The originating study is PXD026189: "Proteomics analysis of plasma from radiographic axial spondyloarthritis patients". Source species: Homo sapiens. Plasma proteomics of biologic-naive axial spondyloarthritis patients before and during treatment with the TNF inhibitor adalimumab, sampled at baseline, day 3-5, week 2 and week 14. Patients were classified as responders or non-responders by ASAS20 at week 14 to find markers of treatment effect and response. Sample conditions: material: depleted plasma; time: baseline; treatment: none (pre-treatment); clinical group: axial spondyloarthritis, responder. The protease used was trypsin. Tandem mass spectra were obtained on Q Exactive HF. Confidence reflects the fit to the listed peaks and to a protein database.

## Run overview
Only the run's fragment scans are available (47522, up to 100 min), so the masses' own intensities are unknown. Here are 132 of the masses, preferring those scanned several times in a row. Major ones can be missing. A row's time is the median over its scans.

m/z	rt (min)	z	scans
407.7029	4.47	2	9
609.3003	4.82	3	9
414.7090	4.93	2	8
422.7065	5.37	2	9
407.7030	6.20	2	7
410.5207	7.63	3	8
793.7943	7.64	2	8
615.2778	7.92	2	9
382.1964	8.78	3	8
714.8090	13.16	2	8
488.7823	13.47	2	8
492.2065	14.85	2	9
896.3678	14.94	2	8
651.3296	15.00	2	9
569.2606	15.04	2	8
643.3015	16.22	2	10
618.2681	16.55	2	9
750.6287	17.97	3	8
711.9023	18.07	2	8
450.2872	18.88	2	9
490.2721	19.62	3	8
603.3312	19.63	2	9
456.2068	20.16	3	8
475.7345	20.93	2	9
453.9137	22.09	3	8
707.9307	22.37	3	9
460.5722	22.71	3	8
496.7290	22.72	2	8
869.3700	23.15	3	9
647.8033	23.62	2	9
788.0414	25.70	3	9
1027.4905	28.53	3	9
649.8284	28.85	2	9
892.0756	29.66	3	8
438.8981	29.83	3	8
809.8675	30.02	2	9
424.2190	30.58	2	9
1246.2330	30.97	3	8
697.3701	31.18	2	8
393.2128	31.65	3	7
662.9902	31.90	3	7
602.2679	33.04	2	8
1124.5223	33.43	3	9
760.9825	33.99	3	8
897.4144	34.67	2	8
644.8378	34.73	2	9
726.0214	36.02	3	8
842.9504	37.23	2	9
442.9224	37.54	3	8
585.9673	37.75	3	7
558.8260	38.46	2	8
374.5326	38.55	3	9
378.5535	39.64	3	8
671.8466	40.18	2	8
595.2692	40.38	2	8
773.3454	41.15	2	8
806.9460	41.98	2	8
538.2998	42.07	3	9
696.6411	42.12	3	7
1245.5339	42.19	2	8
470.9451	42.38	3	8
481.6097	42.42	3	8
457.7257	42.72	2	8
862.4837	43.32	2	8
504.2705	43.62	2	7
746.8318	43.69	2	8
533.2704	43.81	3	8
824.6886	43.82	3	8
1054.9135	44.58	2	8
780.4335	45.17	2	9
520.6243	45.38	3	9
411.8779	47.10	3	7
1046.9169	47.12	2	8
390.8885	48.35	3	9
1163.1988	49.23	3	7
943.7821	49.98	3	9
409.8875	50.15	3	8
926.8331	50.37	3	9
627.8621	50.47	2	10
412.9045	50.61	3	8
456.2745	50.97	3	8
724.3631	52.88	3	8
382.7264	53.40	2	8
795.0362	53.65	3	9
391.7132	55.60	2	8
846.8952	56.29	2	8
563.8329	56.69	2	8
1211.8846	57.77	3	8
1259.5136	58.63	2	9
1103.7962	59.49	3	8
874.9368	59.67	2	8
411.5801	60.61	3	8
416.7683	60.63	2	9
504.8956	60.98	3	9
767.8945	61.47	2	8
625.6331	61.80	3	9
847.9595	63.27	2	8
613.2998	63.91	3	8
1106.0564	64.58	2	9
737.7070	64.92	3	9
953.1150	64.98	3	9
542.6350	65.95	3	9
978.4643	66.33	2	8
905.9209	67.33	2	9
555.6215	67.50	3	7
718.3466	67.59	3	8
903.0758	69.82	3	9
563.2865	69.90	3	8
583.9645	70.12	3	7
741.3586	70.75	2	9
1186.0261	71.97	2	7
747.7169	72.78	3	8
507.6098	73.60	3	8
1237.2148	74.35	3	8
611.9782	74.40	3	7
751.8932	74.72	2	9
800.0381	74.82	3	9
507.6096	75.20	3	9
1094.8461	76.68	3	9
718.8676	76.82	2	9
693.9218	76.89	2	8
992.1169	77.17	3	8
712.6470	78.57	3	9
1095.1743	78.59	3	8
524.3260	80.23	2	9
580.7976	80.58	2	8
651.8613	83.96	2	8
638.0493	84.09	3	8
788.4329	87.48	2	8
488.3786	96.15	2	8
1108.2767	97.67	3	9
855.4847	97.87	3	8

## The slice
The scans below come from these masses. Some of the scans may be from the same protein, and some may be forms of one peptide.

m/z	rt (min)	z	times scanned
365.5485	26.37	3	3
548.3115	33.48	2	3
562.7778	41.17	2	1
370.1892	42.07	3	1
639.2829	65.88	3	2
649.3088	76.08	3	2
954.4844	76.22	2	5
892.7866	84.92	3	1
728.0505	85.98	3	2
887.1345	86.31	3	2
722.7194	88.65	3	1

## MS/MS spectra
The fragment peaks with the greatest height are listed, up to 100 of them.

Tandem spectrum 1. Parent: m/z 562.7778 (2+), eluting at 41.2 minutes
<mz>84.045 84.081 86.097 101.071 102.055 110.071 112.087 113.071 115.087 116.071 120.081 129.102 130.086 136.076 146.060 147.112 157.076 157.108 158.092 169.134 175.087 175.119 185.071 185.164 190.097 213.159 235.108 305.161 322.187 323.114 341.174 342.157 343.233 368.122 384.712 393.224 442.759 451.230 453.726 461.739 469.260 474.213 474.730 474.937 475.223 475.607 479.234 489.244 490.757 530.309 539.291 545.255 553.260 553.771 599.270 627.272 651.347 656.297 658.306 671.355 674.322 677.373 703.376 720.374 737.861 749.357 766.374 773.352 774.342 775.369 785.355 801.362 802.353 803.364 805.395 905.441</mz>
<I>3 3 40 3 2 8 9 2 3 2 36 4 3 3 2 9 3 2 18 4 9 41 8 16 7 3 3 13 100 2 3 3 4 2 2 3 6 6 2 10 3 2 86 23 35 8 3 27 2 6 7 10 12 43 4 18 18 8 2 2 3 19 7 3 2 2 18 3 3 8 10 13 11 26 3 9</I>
Assigned peaks:
mz,ion
175.119,y1
322.187,y2
451.230,y3
651.347,y5
766.374,y6
461.739,y7 2+
474.213,b3
674.322,b5
803.364,b6
157.108,y1-H2O
158.092,y1-NH3
305.161,y2-NH3
905.441,y7-NH3
341.174,b2-H2O
342.157,b2-NH3
785.355,b6-H2O
175.087,a1
775.369,a6
553.771,parent-H2O 2+
84.045,immonium E-H2O
86.097,immonium L/I
102.055,immonium E
112.087,immonium R-NH3
120.081,immonium F
Peptide matches: {"W(ox)RDSLEFR": 0.90}

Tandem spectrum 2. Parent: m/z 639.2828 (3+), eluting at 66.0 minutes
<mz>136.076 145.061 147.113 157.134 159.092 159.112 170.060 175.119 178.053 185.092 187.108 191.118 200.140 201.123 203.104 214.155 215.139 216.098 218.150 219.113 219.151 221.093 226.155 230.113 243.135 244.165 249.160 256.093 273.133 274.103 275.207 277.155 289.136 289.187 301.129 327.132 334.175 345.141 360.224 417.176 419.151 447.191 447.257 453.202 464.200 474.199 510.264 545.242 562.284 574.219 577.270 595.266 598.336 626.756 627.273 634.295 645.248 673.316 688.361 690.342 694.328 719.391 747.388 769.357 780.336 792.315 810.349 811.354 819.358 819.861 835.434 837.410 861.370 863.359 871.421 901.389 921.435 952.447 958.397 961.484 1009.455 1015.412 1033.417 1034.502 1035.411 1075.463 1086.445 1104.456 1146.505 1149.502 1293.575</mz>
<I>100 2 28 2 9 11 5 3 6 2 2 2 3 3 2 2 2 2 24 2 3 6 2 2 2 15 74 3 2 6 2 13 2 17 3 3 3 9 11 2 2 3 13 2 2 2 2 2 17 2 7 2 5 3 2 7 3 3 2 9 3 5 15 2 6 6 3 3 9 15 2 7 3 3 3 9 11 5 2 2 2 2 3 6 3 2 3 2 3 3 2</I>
Assigned peaks:
mz,ion
147.113,y1
218.150,y2
289.187,y3
360.224,y4
447.257,y5
562.284,y6
690.342,y7
837.410,y8
952.447,y9
277.155,b2
334.175,b3
645.248,b6
792.315,b7
863.359,b8
200.140,y2-H2O
201.123,y2-NH3
273.133,y6-NH3 2+
673.316,y7-NH3
249.160,a2
145.061,int(GS)
191.118,int(AF-CO)
219.113,int(AF)
221.093,int(YG)
230.113,int(SAA)
256.093,int(DSA-H2O)
274.103,int(DSA)
345.141,int(DSAA)
136.076,immonium Y
219.151,y2 isotope
Peptide matches: {"LYGSEAFATDFQDSAAAK plus an aluminium ion in place of three protons (+23.958 Da), site not determined": 0.90}

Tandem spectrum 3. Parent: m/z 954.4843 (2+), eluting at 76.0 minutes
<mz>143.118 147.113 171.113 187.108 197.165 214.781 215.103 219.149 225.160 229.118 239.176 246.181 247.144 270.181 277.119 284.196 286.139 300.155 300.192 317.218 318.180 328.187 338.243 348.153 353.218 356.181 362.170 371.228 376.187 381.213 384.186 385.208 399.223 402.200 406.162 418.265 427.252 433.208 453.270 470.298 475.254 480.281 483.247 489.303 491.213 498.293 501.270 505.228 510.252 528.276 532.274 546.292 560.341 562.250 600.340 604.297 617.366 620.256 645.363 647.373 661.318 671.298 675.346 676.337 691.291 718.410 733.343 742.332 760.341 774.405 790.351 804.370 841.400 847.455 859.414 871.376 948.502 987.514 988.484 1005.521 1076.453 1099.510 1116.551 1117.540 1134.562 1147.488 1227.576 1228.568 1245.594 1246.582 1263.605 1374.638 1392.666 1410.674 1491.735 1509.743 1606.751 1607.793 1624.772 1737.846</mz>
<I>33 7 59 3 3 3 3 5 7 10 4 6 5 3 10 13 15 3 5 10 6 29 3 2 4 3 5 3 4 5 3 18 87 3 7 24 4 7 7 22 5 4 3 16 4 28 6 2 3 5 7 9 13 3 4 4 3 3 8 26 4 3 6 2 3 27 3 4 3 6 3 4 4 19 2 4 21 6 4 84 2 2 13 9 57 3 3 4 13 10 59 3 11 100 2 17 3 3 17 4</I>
Assigned peaks:
mz,ion
147.113,y1
246.181,y2
317.218,y3
418.265,y4
489.303,y5
560.341,y6
647.373,y7
718.410,y8
847.455,y9
948.502,y10
1005.521,y11
1134.562,y12
1263.605,y13
1410.674,y14
1509.743,y15
1624.772,y16
1737.846,y17
171.113,b2
284.196,b3
399.223,b4
498.293,b5
645.363,b6
774.405,b7
300.192,y3-NH3
987.514,y11-H2O
1116.551,y12-H2O
1117.540,y12-NH3
1245.594,y13-H2O
1246.582,y13-NH3
1392.666,y14-H2O
1491.735,y15-H2O
1606.751,y16-H2O
804.370,y16-NH3 2+
381.213,b4-H2O
480.281,b5-H2O
143.118,a2
371.228,a4
470.298,a5
617.366,a6
187.108,int(DV-CO)
215.103,int(DV)
219.149,int(VF-CO)
229.118,int(LD)
247.144,int(VF)
277.119,int(FE)
328.187,int(VLD)
362.170,int(DVF)
376.187,int(VFE)
406.162,int(FEE)
427.252,int(VLDV)
475.254,int(LDVF)
491.213,int(DVFE)
505.228,int(VFEE)
Peptide matches: {"AVLDVFEEGTEASAATAVK": 0.99}

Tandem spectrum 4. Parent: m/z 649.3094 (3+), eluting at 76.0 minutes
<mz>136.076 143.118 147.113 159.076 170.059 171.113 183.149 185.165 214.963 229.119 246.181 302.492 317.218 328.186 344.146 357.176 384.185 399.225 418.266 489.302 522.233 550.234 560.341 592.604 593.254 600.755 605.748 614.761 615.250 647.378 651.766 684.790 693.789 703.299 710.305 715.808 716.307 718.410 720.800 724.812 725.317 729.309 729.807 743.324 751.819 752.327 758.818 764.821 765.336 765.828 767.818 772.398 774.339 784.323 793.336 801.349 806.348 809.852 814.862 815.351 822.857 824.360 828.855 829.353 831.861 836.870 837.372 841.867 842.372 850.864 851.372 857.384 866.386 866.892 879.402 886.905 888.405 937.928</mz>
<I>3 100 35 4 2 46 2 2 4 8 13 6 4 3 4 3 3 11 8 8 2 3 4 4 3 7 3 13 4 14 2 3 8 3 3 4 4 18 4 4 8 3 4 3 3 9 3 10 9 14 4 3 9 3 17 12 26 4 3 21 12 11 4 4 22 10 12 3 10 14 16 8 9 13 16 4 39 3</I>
Relative to scan 3, the neutral mass is about 37.95 Da heavier. Recurring here: that scan's y1, y2, y3, y4, y5, y6, y7 and y8.
Assigned peaks:
mz,ion
147.113,y1
246.181,y2
317.218,y3
418.266,y4
489.302,y5
560.341,y6
647.378,y7
718.410,y8
522.233,y11 2+
724.812,y14 2+
774.339,y15 2+
831.861,y16 2+
888.405,y17 2+
592.604,y17 3+
937.928,y18 2+
171.113,b2
399.225,b4
715.808,y14-H2O 2+
716.307,y14-NH3 2+
765.336,y15-H2O 2+
765.828,y15-NH3 2+
822.857,y16-H2O 2+
879.402,y17-H2O 2+
143.118,a2
159.076,int(GT)
229.119,int(LD)
328.186,int(VLD)
725.317,y14 2+ isotope
Peptide matches: {"AVLDVFEEGTEASAATAVK with a potassium ion in place of a proton (+37.956 Da); the site is not settled": 0.90}

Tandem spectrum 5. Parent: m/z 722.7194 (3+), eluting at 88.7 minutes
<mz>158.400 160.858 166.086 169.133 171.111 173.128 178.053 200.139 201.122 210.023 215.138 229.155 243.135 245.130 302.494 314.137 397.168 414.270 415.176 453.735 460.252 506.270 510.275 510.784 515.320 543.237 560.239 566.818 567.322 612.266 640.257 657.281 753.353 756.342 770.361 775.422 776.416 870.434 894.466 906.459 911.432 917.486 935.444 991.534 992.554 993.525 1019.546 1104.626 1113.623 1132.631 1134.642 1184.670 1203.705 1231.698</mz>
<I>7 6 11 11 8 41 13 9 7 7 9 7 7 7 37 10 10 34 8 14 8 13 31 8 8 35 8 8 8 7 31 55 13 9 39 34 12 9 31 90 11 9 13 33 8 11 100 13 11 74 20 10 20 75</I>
Assigned peaks:
mz,ion
166.086,y1
935.444,y8
775.422,b6
906.459,b7
453.735,b7 2+
1019.546,b8
510.275,b8 2+
1132.631,b9
566.818,b9 2+
1231.698,b10
1203.705,a10
543.237,int(PTDTQ)
657.281,int(PTDTQN)
567.322,b9 2+ isotope
Peptide matches: {"FNRPFLMIIVPTDTQNIF": 0.90}

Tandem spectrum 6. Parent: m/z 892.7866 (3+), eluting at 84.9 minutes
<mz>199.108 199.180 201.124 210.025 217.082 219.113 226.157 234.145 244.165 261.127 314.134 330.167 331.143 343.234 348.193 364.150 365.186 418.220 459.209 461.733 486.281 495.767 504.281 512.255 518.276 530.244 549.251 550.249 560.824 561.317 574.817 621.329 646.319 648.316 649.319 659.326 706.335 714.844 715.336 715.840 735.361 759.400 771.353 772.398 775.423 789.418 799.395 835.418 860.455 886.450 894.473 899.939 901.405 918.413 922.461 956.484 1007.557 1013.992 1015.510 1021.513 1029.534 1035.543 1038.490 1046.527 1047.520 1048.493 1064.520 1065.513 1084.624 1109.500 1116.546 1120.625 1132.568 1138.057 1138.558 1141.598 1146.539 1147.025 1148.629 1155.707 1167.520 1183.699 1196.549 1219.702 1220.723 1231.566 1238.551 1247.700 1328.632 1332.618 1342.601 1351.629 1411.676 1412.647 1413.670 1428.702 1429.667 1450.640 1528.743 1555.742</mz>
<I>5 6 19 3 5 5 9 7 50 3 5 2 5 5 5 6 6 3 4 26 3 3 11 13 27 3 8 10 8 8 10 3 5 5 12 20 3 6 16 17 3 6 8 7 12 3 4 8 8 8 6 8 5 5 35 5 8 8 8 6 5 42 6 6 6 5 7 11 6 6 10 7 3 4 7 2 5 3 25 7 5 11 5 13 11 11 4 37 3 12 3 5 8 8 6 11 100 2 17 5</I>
Assigned peaks:
mz,ion
234.145,y2
365.186,y3
512.255,y4
659.326,y5
330.167,y5 2+
772.398,y6
886.450,y7
1116.546,y9
1231.566,y10
1332.618,y11
1429.667,y12
715.336,y12 2+
1528.743,y13
418.220,b3
775.423,b6
922.461,b7
461.733,b7 2+
1035.543,b8
518.276,b8 2+
1148.629,b9
574.817,b9 2+
1247.700,b10
1412.647,y12-NH3
706.335,y12-H2O 2+
1084.624,b9-CH4SO
1183.699,b10-CH4SO
1007.557,a8
1219.702,a10
199.108,int(PT)
217.082,int(TD)
261.127,int(LM(ox))
314.134,int(PTD)
715.840,y12 2+ isotope
Peptide matches: {"FNRPFLM(ox)IIVPTDTQ(deam)NIFFMSK": 0.95}

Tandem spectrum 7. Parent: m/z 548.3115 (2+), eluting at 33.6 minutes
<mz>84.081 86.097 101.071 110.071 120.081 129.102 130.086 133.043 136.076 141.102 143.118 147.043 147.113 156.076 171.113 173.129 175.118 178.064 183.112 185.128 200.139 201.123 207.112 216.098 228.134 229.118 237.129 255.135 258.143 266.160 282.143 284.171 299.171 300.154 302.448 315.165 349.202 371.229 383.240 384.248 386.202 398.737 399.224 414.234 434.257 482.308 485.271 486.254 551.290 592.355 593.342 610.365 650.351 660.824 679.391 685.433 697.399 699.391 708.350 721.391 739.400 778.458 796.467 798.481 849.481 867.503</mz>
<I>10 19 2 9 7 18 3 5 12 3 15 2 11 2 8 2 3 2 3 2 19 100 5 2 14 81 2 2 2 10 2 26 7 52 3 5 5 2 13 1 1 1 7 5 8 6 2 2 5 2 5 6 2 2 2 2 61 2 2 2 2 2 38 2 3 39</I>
Assigned peaks:
mz,ion
147.113,y1
284.171,y2
383.240,y3
482.308,y4
610.365,y5
697.399,y6
349.202,y6 2+
796.467,y7
398.737,y7 2+
867.503,y8
434.257,y8 2+
229.118,b2
300.154,b3
399.224,b4
486.254,b5
129.102,y1-H2O
130.086,y1-NH3
266.160,y2-H2O
593.342,y5-NH3
679.391,y6-H2O
778.458,y7-H2O
282.143,b3-H2O
201.123,a2
371.229,a4
143.118,int(AV-CO)
171.113,int(AV)
185.128,int(LA)
200.139,int(QV-CO)
216.098,int(SQ)
228.134,int(QV)
258.143,int(AVS)
315.165,int(VSQ)
386.202,int(AVSQ)
414.234,int(VSQV)
84.081,immonium K-NH3
86.097,immonium L/I
101.071,immonium Q
110.071,immonium H
Peptide matches: {"N(deam)LAVSQVVHK": 0.98}

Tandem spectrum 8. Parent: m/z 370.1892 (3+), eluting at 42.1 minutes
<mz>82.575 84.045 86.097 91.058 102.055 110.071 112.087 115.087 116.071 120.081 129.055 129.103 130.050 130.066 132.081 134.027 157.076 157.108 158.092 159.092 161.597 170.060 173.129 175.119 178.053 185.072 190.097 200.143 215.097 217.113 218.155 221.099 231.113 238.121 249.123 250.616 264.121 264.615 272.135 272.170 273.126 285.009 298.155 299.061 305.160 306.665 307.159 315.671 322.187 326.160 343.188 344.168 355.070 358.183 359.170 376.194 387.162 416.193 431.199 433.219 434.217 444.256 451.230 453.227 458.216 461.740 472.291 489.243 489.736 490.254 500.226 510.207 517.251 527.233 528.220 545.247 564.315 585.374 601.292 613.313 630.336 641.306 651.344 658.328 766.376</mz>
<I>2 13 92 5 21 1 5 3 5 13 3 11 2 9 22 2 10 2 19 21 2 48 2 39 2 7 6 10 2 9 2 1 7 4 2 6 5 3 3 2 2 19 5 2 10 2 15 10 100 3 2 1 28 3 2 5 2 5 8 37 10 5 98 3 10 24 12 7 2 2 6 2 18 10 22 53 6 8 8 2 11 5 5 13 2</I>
Relative to scan 1, this peptide measures about 16.00 Da lighter. Shared peaks include that scan's y1, y2, y3, y5, y6 and y7 2+. Shifted by that mass: that scan's b3 to 458.216, b5 to 658.328.
Assigned peaks:
mz,ion
175.119,y1
322.187,y2
161.597,y2 2+
451.230,y3
564.315,y4
651.344,y5
766.376,y6
461.740,y7 2+
343.188,b2
458.216,b3
545.247,b4
273.126,b4 2+
658.328,b5
157.108,y1-H2O
158.092,y1-NH3
305.160,y2-NH3
433.219,y3-H2O
217.113,y3-H2O 2+
453.227,y7-NH3 2+
326.160,b2-NH3
221.099,b3-NH3 2+
527.233,b4-H2O
528.220,b4-NH3
264.121,b4-H2O 2+
264.615,b4-NH3 2+
641.306,b5-NH3
517.251,a4
630.336,a5
272.135,int(RD)
359.170,int(RDS)
84.045,immonium E-H2O
86.097,immonium L/I
102.055,immonium E
112.087,immonium R-NH3
120.081,immonium F
159.092,immonium W
Peptide matches: {"WRDSLEFR": 0.99}

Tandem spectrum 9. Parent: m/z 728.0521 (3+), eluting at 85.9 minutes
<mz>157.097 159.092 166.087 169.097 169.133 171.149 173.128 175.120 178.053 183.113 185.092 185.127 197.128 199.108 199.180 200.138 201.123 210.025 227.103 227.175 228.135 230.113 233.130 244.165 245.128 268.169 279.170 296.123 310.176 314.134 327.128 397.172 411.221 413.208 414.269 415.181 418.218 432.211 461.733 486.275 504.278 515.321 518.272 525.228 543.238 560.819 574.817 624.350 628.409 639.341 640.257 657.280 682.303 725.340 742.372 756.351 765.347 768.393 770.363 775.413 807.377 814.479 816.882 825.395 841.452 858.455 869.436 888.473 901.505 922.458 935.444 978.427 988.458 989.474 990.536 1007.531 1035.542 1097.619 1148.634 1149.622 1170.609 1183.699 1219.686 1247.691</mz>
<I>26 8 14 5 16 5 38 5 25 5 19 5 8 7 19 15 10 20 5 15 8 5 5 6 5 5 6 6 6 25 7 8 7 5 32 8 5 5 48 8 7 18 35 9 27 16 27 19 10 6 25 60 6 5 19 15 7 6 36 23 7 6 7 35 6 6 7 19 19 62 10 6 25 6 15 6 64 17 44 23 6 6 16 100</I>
Against scan 5, the neutral mass is about 16.00 Da heavier. The peaks in common include scan 5's y1 and y8. Shifted by that mass, divided by the ion's charge: scan 5's b7 to 922.458, b7 2+ to 461.733, b8 to 1035.542, b8 2+ to 518.272, b9 to 1148.634.
Assigned peaks:
mz,ion
166.087,y1
279.170,y2
935.444,y8
418.218,b3
922.458,b7
461.733,b7 2+
1035.542,b8
518.272,b8 2+
1148.634,b9
574.817,b9 2+
1247.691,b10
624.350,b10 2+
858.455,b7-CH4SO
1183.699,b10-CH4SO
296.123,int(PTD-H2O)
314.134,int(PTD)
415.181,int(PTDT)
543.238,int(PTDTQ)
657.280,int(PTDTQN)
Peptide matches: {"FNRPFLM(ox)IIVPTDTQNIF": 0.90}

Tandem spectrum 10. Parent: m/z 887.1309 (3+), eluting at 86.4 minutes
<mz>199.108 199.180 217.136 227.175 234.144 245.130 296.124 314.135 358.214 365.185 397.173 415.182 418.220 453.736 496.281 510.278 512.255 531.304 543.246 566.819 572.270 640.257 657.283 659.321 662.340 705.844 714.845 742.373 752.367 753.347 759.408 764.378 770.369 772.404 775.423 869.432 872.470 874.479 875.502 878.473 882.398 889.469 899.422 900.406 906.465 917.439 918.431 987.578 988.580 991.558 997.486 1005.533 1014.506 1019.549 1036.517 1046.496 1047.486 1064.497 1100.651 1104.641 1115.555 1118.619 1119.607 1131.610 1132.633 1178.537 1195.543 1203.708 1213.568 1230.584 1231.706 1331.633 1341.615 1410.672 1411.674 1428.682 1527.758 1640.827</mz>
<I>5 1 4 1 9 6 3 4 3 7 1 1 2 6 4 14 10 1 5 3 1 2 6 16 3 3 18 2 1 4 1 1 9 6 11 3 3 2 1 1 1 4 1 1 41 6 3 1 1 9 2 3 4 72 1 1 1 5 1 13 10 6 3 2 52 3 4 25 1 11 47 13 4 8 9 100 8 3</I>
Compared with scan 5, this peptide measures about 493.23 Da heavier. Recurring here: that scan's b6, b7, b7 2+, b8, b8 2+, b9, b9 2+ and b10. Moved by the same mass: that scan's y1 to 659.321 (y5 here), y8 to 1428.682 (y12 here).
Assigned peaks:
mz,ion
234.144,y2
365.185,y3
512.255,y4
659.321,y5
772.404,y6
1014.506,y8
1115.555,y9
1230.584,y10
1331.633,y11
1428.682,y12
714.845,y12 2+
1527.758,y13
764.378,y13 2+
1640.827,y14
418.220,b3
662.340,b5
775.423,b6
906.465,b7
453.736,b7 2+
1019.549,b8
510.278,b8 2+
1132.633,b9
566.819,b9 2+
1231.706,b10
997.486,y8-NH3
1410.672,y12-H2O
705.844,y12-H2O 2+
878.473,b15-H2O 2+
991.558,a8
1104.641,a9
1203.708,a10
199.108,int(PT)
199.180,int(II-CO)
227.175,int(II)
245.130,int(PF)
296.124,int(PTD-H2O)
314.135,int(PTD)
358.214,int(PFL)
415.182,int(PTDT)
657.283,int(PTDTQN)
1411.674,y12-H2O isotope
Peptide matches: {"FNRPFLMIIVPTDTQNIFFMSK": 0.99}

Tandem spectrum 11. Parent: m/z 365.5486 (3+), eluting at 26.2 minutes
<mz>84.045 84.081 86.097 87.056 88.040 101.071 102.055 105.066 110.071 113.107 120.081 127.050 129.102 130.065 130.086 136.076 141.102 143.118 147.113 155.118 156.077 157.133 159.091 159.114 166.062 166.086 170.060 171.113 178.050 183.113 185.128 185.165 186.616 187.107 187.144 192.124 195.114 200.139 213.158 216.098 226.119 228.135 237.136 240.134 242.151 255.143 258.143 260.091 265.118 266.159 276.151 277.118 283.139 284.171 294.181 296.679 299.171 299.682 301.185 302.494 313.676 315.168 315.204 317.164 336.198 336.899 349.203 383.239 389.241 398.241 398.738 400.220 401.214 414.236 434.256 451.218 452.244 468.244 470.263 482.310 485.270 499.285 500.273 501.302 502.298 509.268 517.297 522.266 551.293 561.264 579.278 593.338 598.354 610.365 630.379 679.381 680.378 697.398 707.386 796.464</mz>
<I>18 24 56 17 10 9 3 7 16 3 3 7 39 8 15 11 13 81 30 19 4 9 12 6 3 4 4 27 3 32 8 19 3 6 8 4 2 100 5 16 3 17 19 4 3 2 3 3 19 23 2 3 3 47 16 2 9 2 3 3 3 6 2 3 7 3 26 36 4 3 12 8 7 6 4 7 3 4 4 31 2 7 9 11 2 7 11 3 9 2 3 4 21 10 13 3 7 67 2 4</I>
Compared with scan 7, this peptide measures about 0.98 Da lighter. The peaks in common include scan 7's y3, y4, y5, y6, y6 2+, y7, y7 2+ and y8 2+. Moved by the same mass: scan 7's b2 to 228.135, b3 to 299.171, b4 to 398.241, b5 to 485.270.
Assigned peaks:
mz,ion
147.113,y1
284.171,y2
383.239,y3
192.124,y3 2+
482.310,y4
610.365,y5
697.398,y6
349.203,y6 2+
796.464,y7
398.738,y7 2+
434.256,y8 2+
228.135,b2
299.171,b3
398.241,b4
485.270,b5
129.102,y1-H2O
130.086,y1-NH3
266.159,y2-H2O
593.338,y5-NH3
679.381,y6-H2O
680.378,y6-NH3
468.244,b5-NH3
87.056,a1
200.139,a2
143.118,int(AV-CO)
157.133,int(LA-CO)
159.114,int(VS-CO)
171.113,int(AV)
185.128,int(LA)
187.107,int(VS)
216.098,int(SQ)
237.136,int(VH)
240.134,int(AVS-H2O)
258.143,int(AVS)
315.168,int(VSQ)
414.236,int(VSQV)
84.045,immonium Q-NH3
84.081,immonium K-NH3
86.097,immonium L/I
101.071,immonium Q
110.071,immonium H
Peptide matches: {"NLAVSQVVHK": 0.99}

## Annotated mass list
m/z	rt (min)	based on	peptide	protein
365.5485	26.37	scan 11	NLAVSQVVHK	SERPINA3
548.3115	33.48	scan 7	N(deam)LAVSQVVHK	SERPINA3
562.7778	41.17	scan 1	W(ox)RDSLEFR	SERPINA3
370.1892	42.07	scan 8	WRDSLEFR	SERPINA3
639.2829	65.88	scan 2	LYGSEAFATDFQDSAAAK + an aluminium ion in place of three protons (+23.958 Da) (site open)	SERPINA3
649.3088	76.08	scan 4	AVLDVFEEGTEASAATAVK with a potassium ion in place of a proton (+37.956 Da) (unlocalised)	SERPINA3
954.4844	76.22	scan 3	AVLDVFEEGTEASAATAVK	SERPINA3
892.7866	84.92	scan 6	FNRPFLM(ox)IIVPTDTQ(deam)NIFFMSK	SERPINA3
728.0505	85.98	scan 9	FNRPFLM(ox)IIVPTDTQNIF	SERPINA3
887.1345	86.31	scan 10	FNRPFLMIIVPTDTQNIFFMSK	SERPINA3
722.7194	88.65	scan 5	FNRPFLMIIVPTDTQNIF	SERPINA3

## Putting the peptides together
- Scans 1, 2, 3, 4, 5, 6, 7, 8, 9, 10 and 11: 6 peptides of Alpha-1-antichymotrypsin (SERPINA3, P01011). These scans cover residues 160-177, 299-306, 351-379 and 395-416 of its 423 residues.